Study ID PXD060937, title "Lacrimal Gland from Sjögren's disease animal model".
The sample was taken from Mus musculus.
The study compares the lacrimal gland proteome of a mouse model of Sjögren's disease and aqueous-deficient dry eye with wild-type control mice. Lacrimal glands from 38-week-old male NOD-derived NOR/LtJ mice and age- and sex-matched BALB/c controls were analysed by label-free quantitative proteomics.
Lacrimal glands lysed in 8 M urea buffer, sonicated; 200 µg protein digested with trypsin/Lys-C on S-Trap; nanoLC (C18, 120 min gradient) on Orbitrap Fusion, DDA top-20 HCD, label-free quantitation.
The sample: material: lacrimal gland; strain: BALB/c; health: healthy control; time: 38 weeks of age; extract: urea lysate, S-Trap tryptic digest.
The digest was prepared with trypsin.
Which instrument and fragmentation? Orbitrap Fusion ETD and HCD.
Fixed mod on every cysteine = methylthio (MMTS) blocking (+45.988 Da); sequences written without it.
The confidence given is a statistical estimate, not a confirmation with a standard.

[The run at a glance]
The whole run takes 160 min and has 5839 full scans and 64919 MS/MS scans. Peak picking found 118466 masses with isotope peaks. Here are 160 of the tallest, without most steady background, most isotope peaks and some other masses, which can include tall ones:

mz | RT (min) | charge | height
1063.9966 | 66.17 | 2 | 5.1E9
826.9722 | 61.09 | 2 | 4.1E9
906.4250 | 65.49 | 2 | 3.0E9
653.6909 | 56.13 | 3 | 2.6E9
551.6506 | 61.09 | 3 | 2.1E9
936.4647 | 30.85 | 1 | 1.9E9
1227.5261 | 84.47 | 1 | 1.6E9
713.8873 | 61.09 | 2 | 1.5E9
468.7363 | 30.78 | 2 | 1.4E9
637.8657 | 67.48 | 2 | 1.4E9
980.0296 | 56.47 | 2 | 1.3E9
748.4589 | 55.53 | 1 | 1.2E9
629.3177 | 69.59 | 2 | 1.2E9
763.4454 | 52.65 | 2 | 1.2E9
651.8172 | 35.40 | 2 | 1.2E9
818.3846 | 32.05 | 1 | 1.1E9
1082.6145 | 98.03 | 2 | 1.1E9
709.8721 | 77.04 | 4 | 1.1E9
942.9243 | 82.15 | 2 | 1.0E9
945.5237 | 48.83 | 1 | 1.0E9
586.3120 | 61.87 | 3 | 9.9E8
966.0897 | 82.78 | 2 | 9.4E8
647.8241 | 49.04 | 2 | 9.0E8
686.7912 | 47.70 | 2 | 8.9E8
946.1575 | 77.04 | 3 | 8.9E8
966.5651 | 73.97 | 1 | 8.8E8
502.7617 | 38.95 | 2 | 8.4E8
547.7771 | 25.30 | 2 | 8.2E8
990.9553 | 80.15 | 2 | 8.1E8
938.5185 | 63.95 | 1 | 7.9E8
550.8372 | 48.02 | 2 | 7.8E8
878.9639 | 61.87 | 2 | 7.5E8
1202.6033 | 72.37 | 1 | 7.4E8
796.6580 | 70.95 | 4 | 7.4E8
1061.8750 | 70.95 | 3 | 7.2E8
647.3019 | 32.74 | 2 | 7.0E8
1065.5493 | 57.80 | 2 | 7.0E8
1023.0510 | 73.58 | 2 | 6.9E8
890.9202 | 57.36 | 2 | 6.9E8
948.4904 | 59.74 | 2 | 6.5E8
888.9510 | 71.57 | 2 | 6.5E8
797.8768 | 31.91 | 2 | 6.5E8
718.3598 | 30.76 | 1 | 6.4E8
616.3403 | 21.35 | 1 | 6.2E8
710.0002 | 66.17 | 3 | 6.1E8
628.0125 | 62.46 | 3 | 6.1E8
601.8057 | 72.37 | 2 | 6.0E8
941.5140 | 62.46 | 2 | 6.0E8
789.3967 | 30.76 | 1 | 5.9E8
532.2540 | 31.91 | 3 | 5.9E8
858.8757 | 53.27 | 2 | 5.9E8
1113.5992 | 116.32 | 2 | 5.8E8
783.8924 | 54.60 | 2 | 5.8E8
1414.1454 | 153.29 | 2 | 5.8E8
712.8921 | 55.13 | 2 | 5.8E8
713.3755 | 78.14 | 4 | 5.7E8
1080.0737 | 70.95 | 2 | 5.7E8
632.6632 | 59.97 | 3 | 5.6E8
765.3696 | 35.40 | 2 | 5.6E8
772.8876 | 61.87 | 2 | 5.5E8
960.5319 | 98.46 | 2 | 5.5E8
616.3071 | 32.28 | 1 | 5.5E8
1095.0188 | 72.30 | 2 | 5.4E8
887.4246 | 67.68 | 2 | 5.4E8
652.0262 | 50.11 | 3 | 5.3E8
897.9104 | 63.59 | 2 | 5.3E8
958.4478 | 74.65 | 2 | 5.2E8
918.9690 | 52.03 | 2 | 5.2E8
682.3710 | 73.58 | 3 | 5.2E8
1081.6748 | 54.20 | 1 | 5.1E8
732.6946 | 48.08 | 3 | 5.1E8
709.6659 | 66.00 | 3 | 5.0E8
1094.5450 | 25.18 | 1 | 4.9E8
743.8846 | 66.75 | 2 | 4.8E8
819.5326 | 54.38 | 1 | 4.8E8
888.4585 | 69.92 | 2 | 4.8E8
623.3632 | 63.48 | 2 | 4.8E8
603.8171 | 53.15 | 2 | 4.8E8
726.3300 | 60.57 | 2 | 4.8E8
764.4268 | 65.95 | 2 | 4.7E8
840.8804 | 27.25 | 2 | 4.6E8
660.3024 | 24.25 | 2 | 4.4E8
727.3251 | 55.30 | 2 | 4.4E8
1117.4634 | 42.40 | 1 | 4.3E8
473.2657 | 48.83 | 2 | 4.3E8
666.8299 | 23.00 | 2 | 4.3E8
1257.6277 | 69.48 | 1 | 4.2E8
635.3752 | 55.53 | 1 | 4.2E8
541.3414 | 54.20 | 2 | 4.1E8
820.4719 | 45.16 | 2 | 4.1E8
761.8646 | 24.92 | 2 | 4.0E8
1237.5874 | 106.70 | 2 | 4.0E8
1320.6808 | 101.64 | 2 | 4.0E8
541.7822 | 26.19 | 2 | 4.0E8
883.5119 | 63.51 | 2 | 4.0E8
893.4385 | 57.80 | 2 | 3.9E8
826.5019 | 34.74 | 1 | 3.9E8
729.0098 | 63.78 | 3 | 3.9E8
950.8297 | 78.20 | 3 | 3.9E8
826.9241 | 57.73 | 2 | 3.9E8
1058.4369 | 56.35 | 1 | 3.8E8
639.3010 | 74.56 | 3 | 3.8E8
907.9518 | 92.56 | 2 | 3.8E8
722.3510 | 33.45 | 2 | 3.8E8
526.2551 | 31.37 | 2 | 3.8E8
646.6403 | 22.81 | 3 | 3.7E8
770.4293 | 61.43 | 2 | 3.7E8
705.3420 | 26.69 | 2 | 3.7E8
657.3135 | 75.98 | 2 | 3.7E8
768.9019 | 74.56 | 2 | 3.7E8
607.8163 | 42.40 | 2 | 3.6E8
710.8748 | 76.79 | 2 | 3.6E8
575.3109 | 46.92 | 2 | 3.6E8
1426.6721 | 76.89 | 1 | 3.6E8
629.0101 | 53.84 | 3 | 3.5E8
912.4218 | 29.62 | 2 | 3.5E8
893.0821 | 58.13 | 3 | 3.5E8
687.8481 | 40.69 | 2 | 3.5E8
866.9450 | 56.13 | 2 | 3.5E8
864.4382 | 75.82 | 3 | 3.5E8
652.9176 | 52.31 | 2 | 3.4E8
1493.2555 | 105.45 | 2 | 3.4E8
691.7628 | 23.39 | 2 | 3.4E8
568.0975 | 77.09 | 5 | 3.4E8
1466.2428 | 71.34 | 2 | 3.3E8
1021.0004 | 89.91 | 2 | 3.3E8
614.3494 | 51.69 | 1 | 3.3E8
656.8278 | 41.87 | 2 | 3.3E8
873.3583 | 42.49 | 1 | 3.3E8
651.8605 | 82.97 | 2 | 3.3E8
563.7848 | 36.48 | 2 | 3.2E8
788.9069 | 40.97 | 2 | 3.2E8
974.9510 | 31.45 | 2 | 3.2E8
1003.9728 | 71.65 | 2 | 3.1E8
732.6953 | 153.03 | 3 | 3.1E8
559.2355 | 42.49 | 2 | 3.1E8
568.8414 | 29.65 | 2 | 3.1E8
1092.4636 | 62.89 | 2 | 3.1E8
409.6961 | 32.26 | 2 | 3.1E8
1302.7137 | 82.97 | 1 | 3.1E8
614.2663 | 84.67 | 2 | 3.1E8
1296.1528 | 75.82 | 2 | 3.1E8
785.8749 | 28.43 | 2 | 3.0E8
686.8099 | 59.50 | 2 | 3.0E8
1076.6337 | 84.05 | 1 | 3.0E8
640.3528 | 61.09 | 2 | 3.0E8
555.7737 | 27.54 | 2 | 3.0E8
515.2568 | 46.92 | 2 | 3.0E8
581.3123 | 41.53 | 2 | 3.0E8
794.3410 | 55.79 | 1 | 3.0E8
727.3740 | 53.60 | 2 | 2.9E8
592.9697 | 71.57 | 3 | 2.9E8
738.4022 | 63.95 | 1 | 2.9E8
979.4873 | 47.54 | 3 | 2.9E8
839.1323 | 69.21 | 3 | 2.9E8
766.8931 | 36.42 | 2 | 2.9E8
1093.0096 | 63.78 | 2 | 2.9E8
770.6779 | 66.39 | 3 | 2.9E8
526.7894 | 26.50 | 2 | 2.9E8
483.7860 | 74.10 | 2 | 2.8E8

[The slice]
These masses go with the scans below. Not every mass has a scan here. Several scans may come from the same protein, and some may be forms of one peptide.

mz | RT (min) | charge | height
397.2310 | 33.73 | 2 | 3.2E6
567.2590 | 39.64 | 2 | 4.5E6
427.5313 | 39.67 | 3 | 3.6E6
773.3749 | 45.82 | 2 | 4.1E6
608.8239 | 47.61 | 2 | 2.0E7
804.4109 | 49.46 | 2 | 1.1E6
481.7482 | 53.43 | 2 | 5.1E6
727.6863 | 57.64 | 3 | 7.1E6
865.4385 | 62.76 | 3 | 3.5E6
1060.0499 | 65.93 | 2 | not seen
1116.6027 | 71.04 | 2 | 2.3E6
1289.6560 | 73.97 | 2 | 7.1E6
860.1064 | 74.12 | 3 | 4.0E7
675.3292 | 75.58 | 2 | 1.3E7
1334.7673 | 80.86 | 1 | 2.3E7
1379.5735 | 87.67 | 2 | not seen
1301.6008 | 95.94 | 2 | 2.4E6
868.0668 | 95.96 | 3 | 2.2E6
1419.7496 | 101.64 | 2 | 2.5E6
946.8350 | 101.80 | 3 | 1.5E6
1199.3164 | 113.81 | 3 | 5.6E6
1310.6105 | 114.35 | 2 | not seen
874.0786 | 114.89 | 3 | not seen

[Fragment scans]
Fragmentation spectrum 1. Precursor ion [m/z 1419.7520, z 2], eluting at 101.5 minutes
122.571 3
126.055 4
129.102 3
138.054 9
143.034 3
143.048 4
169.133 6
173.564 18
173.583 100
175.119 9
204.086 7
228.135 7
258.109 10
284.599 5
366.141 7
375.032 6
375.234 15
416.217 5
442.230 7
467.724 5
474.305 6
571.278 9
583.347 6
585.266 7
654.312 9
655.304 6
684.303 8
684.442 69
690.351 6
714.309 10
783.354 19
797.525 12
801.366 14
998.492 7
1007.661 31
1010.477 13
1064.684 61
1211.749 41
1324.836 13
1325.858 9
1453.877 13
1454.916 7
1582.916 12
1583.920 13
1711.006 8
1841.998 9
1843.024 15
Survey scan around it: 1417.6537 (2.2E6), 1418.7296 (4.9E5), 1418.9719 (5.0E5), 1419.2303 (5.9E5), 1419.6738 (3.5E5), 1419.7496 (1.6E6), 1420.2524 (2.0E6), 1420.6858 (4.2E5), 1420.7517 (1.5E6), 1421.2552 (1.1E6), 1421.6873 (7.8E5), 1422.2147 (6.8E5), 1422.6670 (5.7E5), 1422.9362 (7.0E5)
Best candidate: VDVQETEPVMQEEIFGPILPLVTVR (very high)
Explained peaks:
| m/z | ion |
|---|---|
| 684.442 | y6 |
| 1064.684 | y10 |
| 1211.749 | y11 |
| 1007.661 | y9 |
| 783.354 | b7-H2O |
| 375.234 | y3 |
| 801.366 | b7 |
| 1583.920 | y14 M+1 |
| 1324.836 | y12 |
| 1453.877 | y13 |
| 797.525 | y7 |
| 1582.916 | y14 |
| 714.309 | PVMQEE internal |
| 258.109 | QE internal |
| 654.312 | b6-H2O |
| 571.278 | b5 |
| 175.119 | y1 |
| 442.230 | b4 |
| 228.135 | VQ internal |
| 474.305 | y4 |

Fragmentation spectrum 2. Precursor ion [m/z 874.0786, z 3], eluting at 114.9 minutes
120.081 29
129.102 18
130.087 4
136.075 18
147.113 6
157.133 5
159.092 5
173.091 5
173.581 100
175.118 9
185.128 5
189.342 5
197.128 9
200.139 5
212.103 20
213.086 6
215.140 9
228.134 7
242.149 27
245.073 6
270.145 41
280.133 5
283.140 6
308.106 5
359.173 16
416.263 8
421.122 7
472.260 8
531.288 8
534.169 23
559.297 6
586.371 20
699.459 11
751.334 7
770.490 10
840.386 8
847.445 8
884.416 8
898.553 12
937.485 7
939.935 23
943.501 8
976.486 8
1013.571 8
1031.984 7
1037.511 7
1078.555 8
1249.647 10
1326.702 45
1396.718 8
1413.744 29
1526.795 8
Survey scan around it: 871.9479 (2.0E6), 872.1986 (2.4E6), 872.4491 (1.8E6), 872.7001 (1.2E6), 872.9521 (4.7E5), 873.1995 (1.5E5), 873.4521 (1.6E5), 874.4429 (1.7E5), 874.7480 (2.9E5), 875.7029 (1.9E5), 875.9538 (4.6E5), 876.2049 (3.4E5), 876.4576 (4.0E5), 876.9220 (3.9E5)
Best candidate: [Acetyl]-AGVCDMAPNFLSPSEDQALGLALGR (very high)
Explained peaks:
| m/z | ion |
|---|---|
| 1326.702 | y13 |
| 270.145 | b3 |
| 1413.744 | y14 |
| 120.081 | imm F |
| 242.149 | a3 |
| 534.169 | b5 |
| 586.371 | y6 |
| 212.103 | PN internal |
| 359.173 | PNF internal |
| 898.553 | y9 |
| 699.459 | y7 |
| 770.490 | y8 |
| 175.118 | y1 |
| 1013.571 | y10 |
| 416.263 | y4 |
| 1526.795 | y15 |
| 1396.718 | y14-NH3 |
| 472.260 | PNFL internal |
| 421.122 | GVCD internal |
| 283.140 | APN internal |
| 185.128 | AL internal |
| 157.133 | AL-CO internal |

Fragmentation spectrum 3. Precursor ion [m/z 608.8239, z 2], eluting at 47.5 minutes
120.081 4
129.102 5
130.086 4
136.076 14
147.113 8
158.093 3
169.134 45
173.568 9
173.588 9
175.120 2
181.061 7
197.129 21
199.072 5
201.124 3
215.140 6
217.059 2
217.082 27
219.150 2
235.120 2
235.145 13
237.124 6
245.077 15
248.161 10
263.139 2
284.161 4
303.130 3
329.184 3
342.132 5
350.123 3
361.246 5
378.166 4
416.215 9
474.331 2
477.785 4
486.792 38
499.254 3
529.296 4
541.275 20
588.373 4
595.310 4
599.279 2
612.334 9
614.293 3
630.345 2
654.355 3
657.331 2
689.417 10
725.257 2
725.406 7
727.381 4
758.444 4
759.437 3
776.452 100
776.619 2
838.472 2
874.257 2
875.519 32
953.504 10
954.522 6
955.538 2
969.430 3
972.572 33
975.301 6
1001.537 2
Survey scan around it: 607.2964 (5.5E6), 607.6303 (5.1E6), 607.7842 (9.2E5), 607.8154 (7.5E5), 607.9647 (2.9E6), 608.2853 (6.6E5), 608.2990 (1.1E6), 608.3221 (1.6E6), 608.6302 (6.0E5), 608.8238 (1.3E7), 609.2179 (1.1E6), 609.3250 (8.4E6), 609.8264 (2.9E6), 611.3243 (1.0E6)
Best candidate: DEPVSTNLLTK (very high)
Explained peaks:
| m/z | ion |
|---|---|
| 776.452 | y7 |
| 169.134 | PV-CO internal |
| 486.792 | y9 2+ |
| 972.572 | y9 |
| 875.519 | y8 |
| 217.082 | a2 |
| 197.129 | PV internal |
| 245.077 | b2 |
| 248.161 | y2 |
| 689.417 | y6 |
| 612.334 | PVSTNL internal |
| 416.215 | STNL internal |
| 147.113 | y1 |
| 215.140 | LT internal |
| 129.102 | y1-H2O |
| 361.246 | y3 |
| 342.132 | b3 |
| 758.444 | y7-H2O |
| 477.785 | y9-H2O 2+ |
| 588.373 | y5 |
| 284.161 | PVS internal |
| 130.086 | y1-NH3 |
| 303.130 | STN internal |
| 499.254 | PVSTN internal |
| 329.184 | TNL internal |
| 759.437 | y7-NH3 |
| 955.538 | y9-NH3 |
| 474.331 | y4 |

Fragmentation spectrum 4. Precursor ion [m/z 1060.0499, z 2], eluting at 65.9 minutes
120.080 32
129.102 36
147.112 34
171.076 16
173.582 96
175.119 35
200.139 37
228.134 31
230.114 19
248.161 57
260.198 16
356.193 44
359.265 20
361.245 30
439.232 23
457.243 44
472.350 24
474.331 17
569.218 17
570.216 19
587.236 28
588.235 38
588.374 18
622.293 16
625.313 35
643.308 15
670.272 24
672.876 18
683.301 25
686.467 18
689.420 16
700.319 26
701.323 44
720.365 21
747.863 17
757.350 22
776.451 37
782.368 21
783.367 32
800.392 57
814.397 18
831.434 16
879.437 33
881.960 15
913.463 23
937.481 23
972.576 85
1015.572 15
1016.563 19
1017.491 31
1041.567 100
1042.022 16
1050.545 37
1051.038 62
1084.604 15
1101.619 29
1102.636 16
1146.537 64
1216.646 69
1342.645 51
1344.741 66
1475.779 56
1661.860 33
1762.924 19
Best candidate: NLQTWMKDEPVSTNLLTK via the M+1 peak (very high)
Explained peaks:
| m/z | ion |
|---|---|
| 972.576 | y9 |
| 1216.646 | y11 |
| 1344.741 | y12 |
| 1146.537 | b9 |
| 1051.038 | precursor-NH3 2+ |
| 248.161 | y2 |
| 1475.779 | y13 |
| 1342.645 | b11 |
| 356.193 | b3 |
| 457.243 | b4 |
| 200.139 | a2 |
| 776.451 | y7 |
| 1050.545 | precursor-H2O 2+ |
| 129.102 | y1-H2O |
| 625.313 | b5-H2O |
| 147.112 | y1 |
| 879.437 | b15 2+ |
| 1661.860 | y14 |
| 228.134 | b2 |
| 1017.491 | b8 |
| 361.245 | y3 |
| 1101.619 | y10 |
| 439.232 | b4-H2O |
| 937.481 | y16-NH3 2+ |
| 757.350 | b13-NH3 2+ |
| 1762.924 | y15 |
| 230.114 | QT internal |
| 588.374 | y5 |
| 672.876 | y12 2+ |
| 474.331 | y4 |
| 831.434 | y14 2+ |
| 622.293 | b10 2+ |
| 689.420 | y6 |
| 881.960 | y15 2+ |
| 1084.604 | y10-NH3 |

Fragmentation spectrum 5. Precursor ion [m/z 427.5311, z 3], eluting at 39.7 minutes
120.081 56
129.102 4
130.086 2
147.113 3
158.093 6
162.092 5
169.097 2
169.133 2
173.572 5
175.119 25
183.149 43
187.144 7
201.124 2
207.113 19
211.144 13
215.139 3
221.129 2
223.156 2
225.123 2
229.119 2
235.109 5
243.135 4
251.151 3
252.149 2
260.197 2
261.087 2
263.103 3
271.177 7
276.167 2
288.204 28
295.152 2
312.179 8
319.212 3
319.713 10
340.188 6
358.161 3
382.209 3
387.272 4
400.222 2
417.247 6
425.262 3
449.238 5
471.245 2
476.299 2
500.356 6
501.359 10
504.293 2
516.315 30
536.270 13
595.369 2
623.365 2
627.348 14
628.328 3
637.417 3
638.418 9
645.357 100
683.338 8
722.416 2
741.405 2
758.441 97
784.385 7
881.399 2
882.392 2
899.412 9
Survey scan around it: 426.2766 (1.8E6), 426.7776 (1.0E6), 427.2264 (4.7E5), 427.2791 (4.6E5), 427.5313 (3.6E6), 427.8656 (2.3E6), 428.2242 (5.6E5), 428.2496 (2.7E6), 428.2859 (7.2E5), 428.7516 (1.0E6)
Best candidate: FSFDTFSHHR (very high)
Explained peaks:
| m/z | ion |
|---|---|
| 120.081 | imm F |
| 175.119 | y1 |
| 207.113 | a2 |
| 536.270 | y4 |
| 899.412 | y7 |
| 683.338 | y5 |
| 312.179 | y2 |
| 784.385 | y6 |
| 158.093 | y1-NH3 |
| 235.109 | b2 |
| 449.238 | y3 |
| 295.152 | y2-NH3 |
| 225.123 | y3 2+ |
| 882.392 | y7-NH3 |
| 881.399 | y7-H2O |

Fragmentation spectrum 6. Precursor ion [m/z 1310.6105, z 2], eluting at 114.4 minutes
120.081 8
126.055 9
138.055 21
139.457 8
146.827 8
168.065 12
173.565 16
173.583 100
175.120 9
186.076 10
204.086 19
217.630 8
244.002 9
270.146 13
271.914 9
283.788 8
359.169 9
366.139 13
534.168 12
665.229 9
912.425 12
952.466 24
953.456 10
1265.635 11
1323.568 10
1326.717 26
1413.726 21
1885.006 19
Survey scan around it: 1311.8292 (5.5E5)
The same neutral mass as scan 2, at another charge. Recurring here: scan 2's b3, b5, y1, y13 and y14.
Best candidate: [Acetyl]-AGVCDMAPNFLSPSEDQALGLALGR (high)
Explained peaks:
| m/z | ion |
|---|---|
| 1326.717 | y13 |
| 1413.726 | y14 |
| 1885.006 | y18 |
| 270.146 | b3 |
| 534.168 | b5 |
| 175.120 | y1 |
| 120.081 | imm F |

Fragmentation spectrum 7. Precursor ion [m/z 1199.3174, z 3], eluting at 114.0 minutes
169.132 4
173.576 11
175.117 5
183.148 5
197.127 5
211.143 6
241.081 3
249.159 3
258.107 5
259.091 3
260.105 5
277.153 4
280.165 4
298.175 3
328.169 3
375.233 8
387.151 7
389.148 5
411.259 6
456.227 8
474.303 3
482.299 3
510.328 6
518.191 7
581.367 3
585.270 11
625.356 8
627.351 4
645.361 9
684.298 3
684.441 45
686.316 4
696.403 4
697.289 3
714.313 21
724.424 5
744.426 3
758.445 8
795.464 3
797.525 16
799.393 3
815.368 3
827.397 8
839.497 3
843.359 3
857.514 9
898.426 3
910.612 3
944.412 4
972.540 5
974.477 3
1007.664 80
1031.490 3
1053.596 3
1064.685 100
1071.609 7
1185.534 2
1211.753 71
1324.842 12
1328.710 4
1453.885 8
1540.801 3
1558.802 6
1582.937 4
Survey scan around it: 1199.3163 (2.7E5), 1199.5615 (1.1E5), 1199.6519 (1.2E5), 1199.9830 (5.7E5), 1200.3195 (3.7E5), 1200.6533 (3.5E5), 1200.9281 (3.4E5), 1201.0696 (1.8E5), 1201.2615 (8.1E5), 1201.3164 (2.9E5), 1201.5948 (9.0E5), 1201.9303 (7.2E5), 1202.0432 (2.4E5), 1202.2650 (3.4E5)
Compared with scan 1, the neutral mass is about 757.44 Da heavier. The peaks in common include that scan's y4, y6, y7, y9, y10, y11, y12 and y13. Shifted by that mass: scan 1's b5 to 1328.710 (b12 here), b7 to 1558.802 (b14 here).
Best candidate: YIAPTVLVDVQETEPVMQEEIFGPILPLVTVR (very high)
Explained peaks:
| m/z | ion |
|---|---|
| 1064.685 | y10 |
| 1007.664 | y9 |
| 1211.753 | y11 |
| 684.441 | y6 |
| 714.313 | PVMQEE internal |
| 797.525 | y7 |
| 1324.842 | y12 |
| 585.270 | PVMQE internal |
| 645.361 | b6 |
| 857.514 | b8 |
| 375.233 | y3 |
| 456.227 | PVMQ internal |
| 1453.885 | y13 |
| 758.445 | b7 |
| 625.356 | PTVLVD internal |
| 387.151 | QEE internal |
| 1071.609 | b10 |
| 518.191 | MQEE internal |
| 411.259 | PTVL internal |
| 1558.802 | b14 |
| 211.143 | PI internal |
| 510.328 | PTVLV internal |
| 972.540 | b9 |
| 260.105 | MQ internal |
| 175.117 | y1 |
| 197.127 | PV internal |
| 389.148 | MQE internal |
| 258.107 | QE internal |
| 183.148 | PI-CO internal |
| 280.165 | PTV-H2O internal |
| 627.351 | b6-H2O |
| 277.153 | b2 |
| 1328.710 | b12 |
| 169.132 | PV-CO internal |
| 298.175 | PTV internal |
| 1540.801 | b14-H2O |
| 839.497 | b8-H2O |
| 474.303 | y4 |
| 249.159 | a2 |
| 259.091 | EE internal |
| 241.081 | EE-H2O internal |
| 328.169 | PVM internal |
| 1053.596 | b10-H2O |
| 910.612 | y8 |

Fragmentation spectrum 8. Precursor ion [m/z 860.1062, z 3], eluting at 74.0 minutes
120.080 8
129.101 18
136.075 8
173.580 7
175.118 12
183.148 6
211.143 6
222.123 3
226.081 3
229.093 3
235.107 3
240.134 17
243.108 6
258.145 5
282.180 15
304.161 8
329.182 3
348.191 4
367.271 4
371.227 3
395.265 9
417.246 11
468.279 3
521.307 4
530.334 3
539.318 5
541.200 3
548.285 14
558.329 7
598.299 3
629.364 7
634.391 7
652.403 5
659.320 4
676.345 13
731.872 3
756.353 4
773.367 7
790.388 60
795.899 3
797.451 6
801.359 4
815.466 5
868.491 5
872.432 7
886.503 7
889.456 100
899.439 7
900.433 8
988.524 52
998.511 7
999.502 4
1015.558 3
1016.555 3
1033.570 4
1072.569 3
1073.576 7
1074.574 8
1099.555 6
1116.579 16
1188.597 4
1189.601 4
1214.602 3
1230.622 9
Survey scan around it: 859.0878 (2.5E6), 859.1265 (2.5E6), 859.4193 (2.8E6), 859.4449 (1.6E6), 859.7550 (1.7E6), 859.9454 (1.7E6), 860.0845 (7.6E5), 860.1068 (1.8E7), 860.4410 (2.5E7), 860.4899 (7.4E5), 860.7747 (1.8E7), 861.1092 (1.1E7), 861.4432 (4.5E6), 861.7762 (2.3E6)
Best candidate: EKPLALYAFSNNNQVVNQMLER (very high)
Explained peaks:
| m/z | ion |
|---|---|
| 889.456 | y7 |
| 790.388 | y6 |
| 988.524 | y8 |
| 240.134 | b2-H2O |
| 1116.579 | y9 |
| 282.180 | PLA internal |
| 548.285 | y4 |
| 676.345 | y5 |
| 175.118 | y1 |
| 417.246 | y3 |
| 1230.622 | y10 |
| 395.265 | PLAL internal |
| 304.161 | y2 |
| 120.080 | imm F |
| 136.075 | imm Y |
| 629.364 | PLALYA internal |
| 558.329 | PLALY internal |
| 872.432 | y7-NH3 |
| 886.503 | b8 |
| 634.391 | b6-H2O |
| 211.143 | PL internal |
| 183.148 | PL-CO internal |
| 243.108 | NQ internal |
| 797.451 | b7-H2O |
| 1099.555 | y9-NH3 |
| 652.403 | b6 |
| 258.145 | b2 |
| 539.318 | b5 |
| 868.491 | b8-H2O |
| 815.466 | b7 |
| 1033.570 | b9 |
| 521.307 | b5-H2O |
| 659.320 | y5-NH3 |
| 348.191 | ALY internal |
| 1016.555 | b9-H2O M+1 |
| 731.872 | b13 2+ |
| 795.899 | b14 2+ |
| 229.093 | NN internal |
| 468.279 | b4 |
| 235.107 | YA internal |
| 1015.558 | b9-H2O |

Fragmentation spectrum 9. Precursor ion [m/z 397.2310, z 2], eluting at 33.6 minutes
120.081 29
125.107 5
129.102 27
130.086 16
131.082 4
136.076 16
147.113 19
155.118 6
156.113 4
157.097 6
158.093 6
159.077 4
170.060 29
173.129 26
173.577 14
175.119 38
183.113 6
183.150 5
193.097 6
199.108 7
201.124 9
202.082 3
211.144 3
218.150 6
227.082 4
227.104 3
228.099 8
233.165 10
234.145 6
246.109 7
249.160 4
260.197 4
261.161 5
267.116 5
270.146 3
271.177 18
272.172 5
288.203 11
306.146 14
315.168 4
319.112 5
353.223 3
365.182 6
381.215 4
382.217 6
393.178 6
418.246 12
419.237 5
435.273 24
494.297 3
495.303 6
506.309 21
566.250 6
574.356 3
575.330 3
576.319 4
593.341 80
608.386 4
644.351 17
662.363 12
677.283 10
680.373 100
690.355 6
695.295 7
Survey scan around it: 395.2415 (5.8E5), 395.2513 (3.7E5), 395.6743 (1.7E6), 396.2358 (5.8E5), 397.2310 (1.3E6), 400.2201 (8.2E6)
Best candidate: LSSAFIR (very high)
Explained peaks:
| m/z | ion |
|---|---|
| 680.373 | y6 |
| 593.341 | y5 |
| 175.119 | y1 |
| 120.081 | imm F |
| 173.129 | a2 |
| 435.273 | y3 |
| 506.309 | y4 |
| 271.177 | y2-NH3 |
| 306.146 | SAF internal |
| 418.246 | y3-NH3 |
| 662.363 | y6-H2O |
| 288.203 | y2 |
| 233.165 | FI-CO internal |
| 201.124 | b2 |
| 228.099 | SSA-H2O internal |
| 246.109 | SSA internal |
| 158.093 | y1-NH3 |
| 393.178 | SSAF internal |
| 183.113 | b2-H2O |
| 261.161 | FI internal |
| 576.319 | y5-NH3 |
| 131.082 | SA-CO internal |
| 159.077 | SA internal |
| 575.330 | y5-H2O |
| 270.146 | b3-H2O |

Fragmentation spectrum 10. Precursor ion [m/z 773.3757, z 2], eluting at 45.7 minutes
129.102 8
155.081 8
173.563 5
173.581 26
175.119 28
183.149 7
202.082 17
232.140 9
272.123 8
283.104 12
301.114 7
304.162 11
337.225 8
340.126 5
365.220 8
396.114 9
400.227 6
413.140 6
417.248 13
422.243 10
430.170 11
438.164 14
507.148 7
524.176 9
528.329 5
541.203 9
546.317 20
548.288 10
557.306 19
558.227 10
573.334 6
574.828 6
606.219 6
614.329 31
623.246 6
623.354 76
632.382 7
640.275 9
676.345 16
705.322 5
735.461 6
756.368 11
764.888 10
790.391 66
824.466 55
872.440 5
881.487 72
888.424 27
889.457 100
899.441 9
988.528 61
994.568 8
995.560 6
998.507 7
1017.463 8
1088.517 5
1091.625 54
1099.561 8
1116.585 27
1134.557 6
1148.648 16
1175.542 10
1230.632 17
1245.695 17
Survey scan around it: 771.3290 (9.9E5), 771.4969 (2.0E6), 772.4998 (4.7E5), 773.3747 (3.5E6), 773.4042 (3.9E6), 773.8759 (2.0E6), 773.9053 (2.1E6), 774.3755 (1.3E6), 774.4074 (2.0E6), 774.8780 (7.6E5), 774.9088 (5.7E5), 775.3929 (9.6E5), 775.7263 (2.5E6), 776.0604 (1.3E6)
Against scan 8, the neutral mass is about 1032.56 Da lighter. The peaks in common include that scan's y3, y4, y5, y6, y7, y8, y9 and y10.
Best candidate: SNNNQVVNQMLER (very high)
Explained peaks:
| m/z | ion |
|---|---|
| 889.457 | y7 |
| 790.391 | y6 |
| 988.528 | y8 |
| 175.119 | y1 |
| 1116.585 | y9 |
| 202.082 | b2 |
| 1230.632 | y10 |
| 676.345 | y5 |
| 417.248 | y3 |
| 430.170 | b4 |
| 756.368 | b7 |
| 304.162 | y2 |
| 558.227 | b5 |
| 548.288 | y4 |
| 541.203 | b5-NH3 |
| 640.275 | b6-NH3 |
| 1099.561 | y9-NH3 |
| 413.140 | b4-NH3 |
| 872.440 | y7-NH3 |

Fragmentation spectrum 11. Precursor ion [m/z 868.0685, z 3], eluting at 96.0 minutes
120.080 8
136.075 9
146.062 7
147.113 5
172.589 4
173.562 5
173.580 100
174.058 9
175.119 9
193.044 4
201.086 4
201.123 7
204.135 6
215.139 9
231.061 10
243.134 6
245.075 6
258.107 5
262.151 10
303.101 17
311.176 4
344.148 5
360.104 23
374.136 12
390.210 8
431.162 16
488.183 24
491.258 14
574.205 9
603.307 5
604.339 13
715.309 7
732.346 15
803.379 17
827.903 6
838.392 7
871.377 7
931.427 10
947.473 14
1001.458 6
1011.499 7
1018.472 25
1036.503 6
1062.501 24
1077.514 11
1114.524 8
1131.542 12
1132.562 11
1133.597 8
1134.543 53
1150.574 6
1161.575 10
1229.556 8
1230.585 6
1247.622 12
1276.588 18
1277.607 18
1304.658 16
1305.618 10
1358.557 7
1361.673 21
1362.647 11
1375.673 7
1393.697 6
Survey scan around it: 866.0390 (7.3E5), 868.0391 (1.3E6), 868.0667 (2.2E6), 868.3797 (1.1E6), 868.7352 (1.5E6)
Best candidate: ELVDEEADEAQELLSQAENWQR (high)
Explained peaks:
| m/z | ion |
|---|---|
| 1018.472 | y8 |
| 803.379 | y6 |
| 732.346 | y5 |
| 1131.542 | y9 |
| 931.427 | y7 |
| 215.139 | a2 |
| 175.119 | y1 |
| 1114.524 | y9-NH3 |
| 715.309 | b6 |
| 1358.557 | b12 |
| 243.134 | b2 |
| 1001.458 | y8-NH3 |
| 603.307 | y4 |

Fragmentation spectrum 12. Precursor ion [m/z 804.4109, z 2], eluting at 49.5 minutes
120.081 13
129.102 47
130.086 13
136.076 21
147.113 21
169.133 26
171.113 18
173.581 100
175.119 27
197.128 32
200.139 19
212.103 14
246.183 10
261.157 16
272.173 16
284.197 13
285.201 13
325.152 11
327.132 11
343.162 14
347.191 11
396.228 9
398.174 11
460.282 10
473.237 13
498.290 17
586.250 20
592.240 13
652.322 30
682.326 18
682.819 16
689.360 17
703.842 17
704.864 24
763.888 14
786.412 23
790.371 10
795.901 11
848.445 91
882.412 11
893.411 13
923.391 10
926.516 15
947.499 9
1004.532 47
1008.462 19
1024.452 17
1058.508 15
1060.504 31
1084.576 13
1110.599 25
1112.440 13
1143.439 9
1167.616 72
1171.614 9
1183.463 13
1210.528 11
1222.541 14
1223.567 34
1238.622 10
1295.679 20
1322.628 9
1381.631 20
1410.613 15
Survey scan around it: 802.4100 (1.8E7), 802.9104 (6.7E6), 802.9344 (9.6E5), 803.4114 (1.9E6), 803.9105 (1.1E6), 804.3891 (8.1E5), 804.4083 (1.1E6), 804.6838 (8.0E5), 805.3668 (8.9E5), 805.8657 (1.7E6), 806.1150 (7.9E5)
Best candidate: PSQGAGPSEATLHSLR (moderate)
Explained peaks:
| m/z | ion |
|---|---|
| 1167.616 | y11 |
| 175.119 | y1 |
| 1110.599 | y10 |
| 1295.679 | y13 |
| 682.326 | b8 |
| 703.842 | y14-NH3 2+ |
| 926.516 | y8 |
| 795.901 | precursor-NH3 2+ |
| 882.412 | b10 |

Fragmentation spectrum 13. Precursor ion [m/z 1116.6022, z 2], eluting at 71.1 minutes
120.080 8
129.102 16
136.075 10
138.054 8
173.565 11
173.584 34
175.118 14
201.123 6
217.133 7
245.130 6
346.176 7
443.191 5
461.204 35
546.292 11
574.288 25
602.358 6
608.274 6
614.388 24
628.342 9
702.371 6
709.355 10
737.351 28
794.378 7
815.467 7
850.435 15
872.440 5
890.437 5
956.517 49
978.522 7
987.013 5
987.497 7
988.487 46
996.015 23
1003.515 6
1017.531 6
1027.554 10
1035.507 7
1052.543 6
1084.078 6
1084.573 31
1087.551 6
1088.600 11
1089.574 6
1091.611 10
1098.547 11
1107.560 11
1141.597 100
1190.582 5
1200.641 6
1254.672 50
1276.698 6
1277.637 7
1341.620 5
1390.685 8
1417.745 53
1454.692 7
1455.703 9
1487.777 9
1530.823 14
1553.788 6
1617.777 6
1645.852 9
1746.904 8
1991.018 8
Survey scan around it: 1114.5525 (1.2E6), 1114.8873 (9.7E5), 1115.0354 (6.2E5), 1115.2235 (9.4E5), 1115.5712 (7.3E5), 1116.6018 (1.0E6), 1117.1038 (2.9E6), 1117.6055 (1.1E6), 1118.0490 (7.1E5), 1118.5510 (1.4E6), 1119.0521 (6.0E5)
Best candidate: KIPFTDIYIGGAPQEVLQSR (very high)
Explained peaks:
| m/z | ion |
|---|---|
| 1141.597 | y11 |
| 1417.745 | y13 |
| 1254.672 | y12 |
| 956.517 | y8 |
| 461.204 | PFTD internal |
| 1084.573 | y10 |
| 737.351 | PFTDIY internal |
| 574.288 | PFTDI internal |
| 996.015 | y18 2+ |
| 1530.823 | y14 |
| 175.118 | y1 |
| 136.075 | imm Y |
| 1027.554 | y9 |
| 1091.611 | b9 |
| 1645.852 | y15 |
| 1746.904 | y16 |
| 120.080 | imm F |
| 1991.018 | y18 |
| 346.176 | PFT internal |
| 987.497 | y18-NH3 2+ |
| 217.133 | PF-CO internal |
| 815.467 | b7 |
| 978.522 | b8 |
| 1052.543 | y19 2+ |
| 602.358 | y5 |
| 245.130 | PF internal |
| 702.371 | b6 |
| 1276.698 | b12 |
| 987.013 | y18-H2O 2+ |

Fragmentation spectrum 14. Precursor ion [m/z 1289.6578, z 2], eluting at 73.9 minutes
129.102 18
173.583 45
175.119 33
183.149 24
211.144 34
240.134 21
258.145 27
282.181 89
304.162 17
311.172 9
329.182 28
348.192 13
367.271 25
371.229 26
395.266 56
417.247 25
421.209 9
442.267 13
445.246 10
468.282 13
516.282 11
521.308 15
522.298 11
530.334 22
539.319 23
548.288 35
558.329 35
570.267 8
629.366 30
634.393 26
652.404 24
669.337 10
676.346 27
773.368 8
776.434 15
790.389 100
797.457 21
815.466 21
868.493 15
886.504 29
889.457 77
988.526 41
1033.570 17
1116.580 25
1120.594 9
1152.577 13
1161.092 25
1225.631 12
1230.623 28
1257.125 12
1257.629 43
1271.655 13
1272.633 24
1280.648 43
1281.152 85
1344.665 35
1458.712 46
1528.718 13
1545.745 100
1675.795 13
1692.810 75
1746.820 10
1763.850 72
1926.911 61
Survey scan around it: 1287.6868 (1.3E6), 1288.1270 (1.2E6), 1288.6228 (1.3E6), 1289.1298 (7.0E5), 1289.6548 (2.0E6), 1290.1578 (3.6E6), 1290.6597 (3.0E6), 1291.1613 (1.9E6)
The same neutral mass as scan 8, at another charge and at about the same time. Recurring here: scan 8's y3, y4, y5, y6, y7, y8, y9 and y10.
Best candidate: EKPLALYAFSNNNQVVNQMLER (very high)
Explained peaks:
| m/z | ion |
|---|---|
| 790.389 | y6 |
| 1545.745 | y13 |
| 282.181 | PLA internal |
| 1281.152 | precursor-NH3 2+ |
| 889.457 | y7 |
| 1692.810 | y14 |
| 1763.850 | y15 |
| 1926.911 | y16 |
| 395.266 | PLAL internal |
| 1458.712 | y12 |
| 1280.648 | precursor-H2O 2+ |
| 988.526 | y8 |
| 1344.665 | y11 |
| 548.288 | y4 |
| 558.329 | PLALY internal |
| 211.144 | PL internal |
| 175.119 | y1 |
| 629.366 | PLALYA internal |
| 886.504 | b8 |
| 1230.623 | y10 |
| 258.145 | b2 |
| 676.346 | y5 |
| 634.393 | b6-H2O |
| 1116.580 | y9 |
| 1161.092 | y20 2+ |
| 417.247 | y3 |
| 652.404 | b6 |
| 183.149 | PL-CO internal |
| 539.319 | b5 |
| 815.466 | b7 |
| 240.134 | b2-H2O |
| 797.457 | b7-H2O |
| 1033.570 | b9 |
| 304.162 | y2 |
| 868.493 | b8-H2O |
| 521.308 | b5-H2O |
| 1528.718 | y13-NH3 |
| 468.282 | b4 |
| 1675.795 | y14-NH3 |
| 1152.577 | y20-NH3 2+ |
| 348.192 | ALY internal |
| 522.298 | b5-NH3 |
| 1746.820 | y15-NH3 |
| 1120.594 | b10 |
| 773.368 | y13 2+ |

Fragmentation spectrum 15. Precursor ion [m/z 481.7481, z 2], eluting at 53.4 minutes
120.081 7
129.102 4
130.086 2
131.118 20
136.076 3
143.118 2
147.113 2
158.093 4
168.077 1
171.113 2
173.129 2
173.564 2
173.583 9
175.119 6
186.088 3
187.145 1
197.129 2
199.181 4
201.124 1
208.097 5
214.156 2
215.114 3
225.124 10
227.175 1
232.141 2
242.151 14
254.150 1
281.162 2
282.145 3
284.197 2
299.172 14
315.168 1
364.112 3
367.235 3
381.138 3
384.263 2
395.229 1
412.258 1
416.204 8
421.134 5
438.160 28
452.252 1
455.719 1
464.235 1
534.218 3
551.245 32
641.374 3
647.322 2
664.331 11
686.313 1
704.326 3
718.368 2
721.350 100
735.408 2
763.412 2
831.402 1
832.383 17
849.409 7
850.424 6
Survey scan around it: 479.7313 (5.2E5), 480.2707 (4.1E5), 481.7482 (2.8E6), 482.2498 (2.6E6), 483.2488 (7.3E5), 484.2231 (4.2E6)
Best candidate: LQGLLGCGR (very high)
Explained peaks:
| m/z | ion |
|---|---|
| 721.350 | y7 |
| 551.245 | y5 |
| 438.160 | y4 |
| 832.383 | y8-NH3 |
| 242.151 | b2 |
| 299.172 | b3 |
| 664.331 | y6 |
| 225.124 | b2-NH3 |
| 849.409 | y8 |
| 175.119 | y1 |
| 421.134 | y4-NH3 |
| 199.181 | LL-CO internal |
| 158.093 | y1-NH3 |
| 534.218 | y5-NH3 |
| 215.114 | y2-NH3 |
| 704.326 | y7-NH3 |
| 282.145 | b3-NH3 |
| 364.112 | y3-NH3 |
| 186.088 | QG internal |
| 381.138 | y3 |
| 384.263 | a4 |
| 232.141 | y2 |
| 214.156 | a2 |
| 281.162 | b3-H2O |
| 284.197 | GLL internal |
| 171.113 | GL internal |
| 143.118 | GL-CO internal |
| 227.175 | LL internal |
| 412.258 | b4 |
| 395.229 | b4-NH3 |

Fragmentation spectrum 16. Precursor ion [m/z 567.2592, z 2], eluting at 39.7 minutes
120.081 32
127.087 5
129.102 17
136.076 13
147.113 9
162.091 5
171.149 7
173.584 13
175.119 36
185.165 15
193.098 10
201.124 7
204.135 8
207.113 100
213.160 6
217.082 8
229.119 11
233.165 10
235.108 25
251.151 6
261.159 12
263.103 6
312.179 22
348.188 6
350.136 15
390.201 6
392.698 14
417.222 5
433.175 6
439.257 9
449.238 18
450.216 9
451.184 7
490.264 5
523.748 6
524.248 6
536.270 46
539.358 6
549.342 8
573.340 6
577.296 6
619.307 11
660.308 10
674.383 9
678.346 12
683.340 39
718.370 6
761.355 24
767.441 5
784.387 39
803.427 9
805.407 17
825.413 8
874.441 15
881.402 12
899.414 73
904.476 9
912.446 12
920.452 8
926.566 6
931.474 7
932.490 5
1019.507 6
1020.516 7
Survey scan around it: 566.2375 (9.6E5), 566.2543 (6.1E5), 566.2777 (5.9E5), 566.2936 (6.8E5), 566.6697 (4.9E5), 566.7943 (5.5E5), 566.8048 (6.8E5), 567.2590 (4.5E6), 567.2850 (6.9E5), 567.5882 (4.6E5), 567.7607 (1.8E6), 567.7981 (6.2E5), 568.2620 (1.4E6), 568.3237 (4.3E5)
Against scan 5, the neutral mass is about 147.07 Da lighter. The two peak together, so the shorter may have broken off the longer in the ion source. The peaks in common include scan 5's y1, y2, y3, y4, y5, y6 and y7.
Best candidate: SFDTFSHHR (very high)
Explained peaks:
| m/z | ion |
|---|---|
| 207.113 | a2 |
| 899.414 | y7 |
| 536.270 | y4 |
| 683.340 | y5 |
| 784.387 | y6 |
| 175.119 | y1 |
| 120.081 | imm F |
| 235.108 | b2 |
| 312.179 | y2 |
| 449.238 | y3 |
| 350.136 | b3 |
| 392.698 | y6 2+ |
| 881.402 | y7-H2O |
| 450.216 | y7 2+ |
| 217.082 | DT internal |
| 451.184 | b4 |
| 263.103 | FD internal |
| 524.248 | y8 2+ M+1 |
| 523.748 | y8 2+ |
| 433.175 | b4-H2O |

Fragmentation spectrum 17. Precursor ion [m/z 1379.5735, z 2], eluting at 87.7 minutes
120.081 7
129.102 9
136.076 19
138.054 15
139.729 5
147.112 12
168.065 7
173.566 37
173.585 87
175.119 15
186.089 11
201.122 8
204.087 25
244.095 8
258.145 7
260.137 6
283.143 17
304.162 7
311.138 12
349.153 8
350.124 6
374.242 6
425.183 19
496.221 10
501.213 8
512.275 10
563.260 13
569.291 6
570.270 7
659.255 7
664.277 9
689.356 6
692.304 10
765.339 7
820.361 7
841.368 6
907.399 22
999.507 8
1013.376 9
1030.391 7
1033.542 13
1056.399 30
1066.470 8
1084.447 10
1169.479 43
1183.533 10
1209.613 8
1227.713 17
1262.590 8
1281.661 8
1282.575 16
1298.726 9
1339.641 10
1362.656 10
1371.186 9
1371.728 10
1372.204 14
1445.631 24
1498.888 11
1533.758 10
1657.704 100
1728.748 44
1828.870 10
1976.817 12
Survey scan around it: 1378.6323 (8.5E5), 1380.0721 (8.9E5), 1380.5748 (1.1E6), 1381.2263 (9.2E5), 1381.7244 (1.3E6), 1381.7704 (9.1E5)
Best candidate: YFNAGQTCVAPDYILCSQEMQER (very high)
Explained peaks:
| m/z | ion |
|---|---|
| 1657.704 | y13 |
| 1728.748 | y14 |
| 1169.479 | y9 |
| 1056.399 | y8 |
| 1445.631 | y11 |
| 907.399 | y7 |
| 425.183 | b3 |
| 136.076 | imm Y |
| 283.143 | a2 |
| 1282.575 | y10 |
| 175.119 | y1 |
| 563.260 | y4 |
| 311.138 | b2 |
| 1976.817 | y16 |
| 186.089 | NA internal |
| 692.304 | y5 |
| 496.221 | b4 |
| 664.277 | b6-NH3 |
| 1013.376 | b9-NH3 |
| 820.361 | y6 |
| 304.162 | y2 |
| 120.081 | imm F |
| 350.124 | TCV internal |

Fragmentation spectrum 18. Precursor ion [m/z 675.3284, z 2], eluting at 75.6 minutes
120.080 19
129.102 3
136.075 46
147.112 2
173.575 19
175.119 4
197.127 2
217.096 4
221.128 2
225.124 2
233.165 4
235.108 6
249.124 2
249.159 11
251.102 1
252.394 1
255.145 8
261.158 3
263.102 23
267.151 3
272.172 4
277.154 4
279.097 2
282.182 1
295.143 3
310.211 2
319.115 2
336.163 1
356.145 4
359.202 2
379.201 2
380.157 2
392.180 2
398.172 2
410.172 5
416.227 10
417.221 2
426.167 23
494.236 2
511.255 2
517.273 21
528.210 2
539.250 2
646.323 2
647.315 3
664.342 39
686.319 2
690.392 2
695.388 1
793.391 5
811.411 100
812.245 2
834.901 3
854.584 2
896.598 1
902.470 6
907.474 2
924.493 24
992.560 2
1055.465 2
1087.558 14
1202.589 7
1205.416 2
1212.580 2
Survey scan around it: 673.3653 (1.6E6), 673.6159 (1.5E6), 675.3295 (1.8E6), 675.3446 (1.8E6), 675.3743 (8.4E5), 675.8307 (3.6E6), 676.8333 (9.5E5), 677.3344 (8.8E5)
Best candidate: FDYIFFTGSPR (very high)
Explained peaks:
| m/z | ion |
|---|---|
| 811.411 | y7 |
| 136.075 | imm Y |
| 664.342 | y6 |
| 924.493 | y8 |
| 263.102 | b2 |
| 426.167 | b3 |
| 517.273 | y5 |
| 120.080 | imm F |
| 1087.558 | y9 |
| 249.159 | YI-CO internal |
| 416.227 | y4 |
| 255.145 | y2-NH3 |
| 1202.589 | y10 |
| 235.108 | a2 |
| 233.165 | IF-CO internal |
| 272.172 | y2 |
| 277.154 | YI internal |
| 175.119 | y1 |
| 261.158 | IF internal |
| 267.151 | FF-CO internal |
| 295.143 | FF internal |
| 647.315 | y6-NH3 |
| 511.255 | a4 |
| 398.172 | a3 |
| 359.202 | y3 |
| 249.124 | FT internal |
| 539.250 | b4 |
| 392.180 | DYI internal |
| 221.128 | FT-CO internal |
| 686.319 | b5 |
| 279.097 | DY internal |
| 907.474 | y8-NH3 |
| 251.102 | DY-CO internal |

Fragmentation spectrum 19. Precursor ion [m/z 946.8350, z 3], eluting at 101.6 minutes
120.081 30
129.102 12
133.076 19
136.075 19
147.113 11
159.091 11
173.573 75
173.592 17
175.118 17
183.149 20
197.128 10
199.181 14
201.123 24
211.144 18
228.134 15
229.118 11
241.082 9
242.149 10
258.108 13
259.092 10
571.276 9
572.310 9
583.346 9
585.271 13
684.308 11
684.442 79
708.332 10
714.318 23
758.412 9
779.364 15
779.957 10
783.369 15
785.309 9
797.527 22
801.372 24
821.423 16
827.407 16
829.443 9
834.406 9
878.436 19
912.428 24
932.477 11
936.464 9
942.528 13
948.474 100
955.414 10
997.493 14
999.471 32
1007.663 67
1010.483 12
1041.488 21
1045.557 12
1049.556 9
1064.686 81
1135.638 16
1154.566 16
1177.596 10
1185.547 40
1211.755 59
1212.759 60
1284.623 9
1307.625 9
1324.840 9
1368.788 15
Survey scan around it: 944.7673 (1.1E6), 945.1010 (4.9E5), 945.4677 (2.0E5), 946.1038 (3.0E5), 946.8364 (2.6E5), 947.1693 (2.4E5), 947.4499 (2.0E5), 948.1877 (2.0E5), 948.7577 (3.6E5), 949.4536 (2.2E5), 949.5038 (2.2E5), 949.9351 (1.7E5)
The same neutral mass as scan 1, at another charge and at about the same time. Shared peaks include that scan's b7, y1, y6, y7, y9, y10, y11 and y12.
Best candidate: VDVQETEPVMQEEIFGPILPLVTVR (high)
Explained peaks:
| m/z | ion |
|---|---|
| 1064.686 | y10 |
| 684.442 | y6 |
| 1007.663 | y9 |
| 1212.759 | y11 M+1 |
| 1211.755 | y11 |
| 120.081 | imm F |
| 801.372 | b7 |
| 714.318 | PVMQEE internal |
| 797.527 | y7 |
| 175.118 | y1 |
| 997.493 | b9 |
| 585.271 | PVMQE internal |
| 1324.840 | y12 |
| 571.276 | b5 |

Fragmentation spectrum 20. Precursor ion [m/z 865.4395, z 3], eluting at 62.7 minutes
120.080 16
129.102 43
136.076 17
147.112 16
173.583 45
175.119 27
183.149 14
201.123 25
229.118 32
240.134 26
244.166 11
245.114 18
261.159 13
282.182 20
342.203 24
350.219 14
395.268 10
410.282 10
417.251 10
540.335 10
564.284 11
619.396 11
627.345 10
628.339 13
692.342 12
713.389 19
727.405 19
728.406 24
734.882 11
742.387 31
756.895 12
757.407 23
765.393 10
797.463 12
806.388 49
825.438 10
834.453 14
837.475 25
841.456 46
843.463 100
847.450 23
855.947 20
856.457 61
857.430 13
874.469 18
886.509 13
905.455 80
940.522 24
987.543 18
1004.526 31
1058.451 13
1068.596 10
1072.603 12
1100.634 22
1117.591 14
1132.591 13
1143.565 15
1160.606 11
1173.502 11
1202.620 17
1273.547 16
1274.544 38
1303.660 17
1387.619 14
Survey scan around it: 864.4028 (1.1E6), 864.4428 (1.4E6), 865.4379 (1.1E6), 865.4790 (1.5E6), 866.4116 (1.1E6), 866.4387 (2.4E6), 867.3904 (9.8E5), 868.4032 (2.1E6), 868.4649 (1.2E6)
Relative to scan 14, the neutral mass is about 16.00 Da heavier. The peaks in common include that scan's b8, y1 and y3. Shifted by that mass: scan 14's y4 to 564.284, y5 to 692.342, y6 to 806.388, y7 to 905.455, y8 to 1004.526.
Best candidate: EKPLALYAFSNNNQVVNQM[Oxidation]LER (high)
Explained peaks:
| m/z | ion |
|---|---|
| 905.455 | y7 |
| 806.388 | y6 |
| 841.456 | y7-CH4SO |
| 1004.526 | y8 |
| 742.387 | y6-CH4SO |
| 175.119 | y1 |
| 240.134 | b2-H2O |
| 940.522 | y8-CH4SO |
| 136.076 | imm Y |
| 120.080 | imm F |
| 886.509 | b8 |
| 1132.591 | y9 |
| 261.159 | b5-H2O 2+ |
| 797.463 | b7-H2O |
| 692.342 | y5 |
| 564.284 | y4 |
| 395.268 | PLAL internal |
| 417.251 | y3 |
Likely also present: APLKPYPVPTSDNILIQEQTQLK, 3+, precursor 865.15. Ions: y1 147.112, b3 282.182, b4 410.282, y7 874.469, y9 1100.634

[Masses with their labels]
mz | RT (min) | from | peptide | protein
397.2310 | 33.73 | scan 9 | LSSAFIR | Aldh3b2 (or a close relative)
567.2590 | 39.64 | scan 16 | SFDTFSHHR | Aldh3b2
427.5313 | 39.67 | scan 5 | FSFDTFSHHR | Aldh3b2
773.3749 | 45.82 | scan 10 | SNNNQVVNQMLER | Aldh3b2
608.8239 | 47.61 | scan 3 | DEPVSTNLLTK | Aldh3b2 (or a close relative)
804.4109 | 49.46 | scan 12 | PSQGAGPSEATLHSLR (uncertain) | Aldh3b2, if the peptide is right
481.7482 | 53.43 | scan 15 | LQGLLGCGR | Aldh3b2 (or a close relative)
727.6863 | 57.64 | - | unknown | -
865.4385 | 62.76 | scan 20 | EKPLALYAFSNNNQVVNQM[Oxidation]LER | Aldh3b2
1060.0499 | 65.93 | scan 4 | NLQTWMKDEPVSTNLLTK via the M+1 peak | Aldh3b2 (or a close relative)
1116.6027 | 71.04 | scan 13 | KIPFTDIYIGGAPQEVLQSR | Lama4
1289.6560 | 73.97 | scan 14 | EKPLALYAFSNNNQVVNQMLER | Aldh3b2
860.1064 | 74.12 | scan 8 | EKPLALYAFSNNNQVVNQMLER | Aldh3b2
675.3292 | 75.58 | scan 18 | FDYIFFTGSPR | Aldh3b2 (or a close relative)
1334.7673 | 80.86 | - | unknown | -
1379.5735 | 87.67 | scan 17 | YFNAGQTCVAPDYILCSQEMQER | Aldh3b2 (or a close relative)
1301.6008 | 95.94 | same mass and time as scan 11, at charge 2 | ELVDEEADEAQELLSQAENWQR | Lama4
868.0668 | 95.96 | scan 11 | ELVDEEADEAQELLSQAENWQR | Lama4
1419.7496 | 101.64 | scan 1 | VDVQETEPVMQEEIFGPILPLVTVR | Aldh3b2 (or a close relative)
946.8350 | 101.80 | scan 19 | VDVQETEPVMQEEIFGPILPLVTVR | Aldh3b2 (or a close relative)
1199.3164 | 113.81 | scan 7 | YIAPTVLVDVQETEPVMQEEIFGPILPLVTVR | Aldh3b2 (or a close relative)
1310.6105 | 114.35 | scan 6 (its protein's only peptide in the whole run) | [Acetyl]-AGVCDMAPNFLSPSEDQALGLALGR | Sigirr (rests on one peptide)
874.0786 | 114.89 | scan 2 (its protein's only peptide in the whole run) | [Acetyl]-AGVCDMAPNFLSPSEDQALGLALGR | Sigirr (rests on one peptide)

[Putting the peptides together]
- Scans 1, 3, 4, 5, 7, 8, 9, 10, 14, 15, 16, 17, 18, 19 and 20: 12 peptides of Aldehyde dehydrogenase family 3 member B2 (Aldh3b2, E9Q3E1). These scans cover residues 90-114, 194-204, 250-272, 307-315, 328-359, 372-393 and 430-439 of its 479 residues. 8 of the peptides could also come from a close relative. Scan 12 may belong here too.
- Scans 11 and 13: 2 peptides of Laminin subunit alpha-4 (Lama4, P97927). These scans cover residues 434-455 and 1162-1181 of its 1816 residues.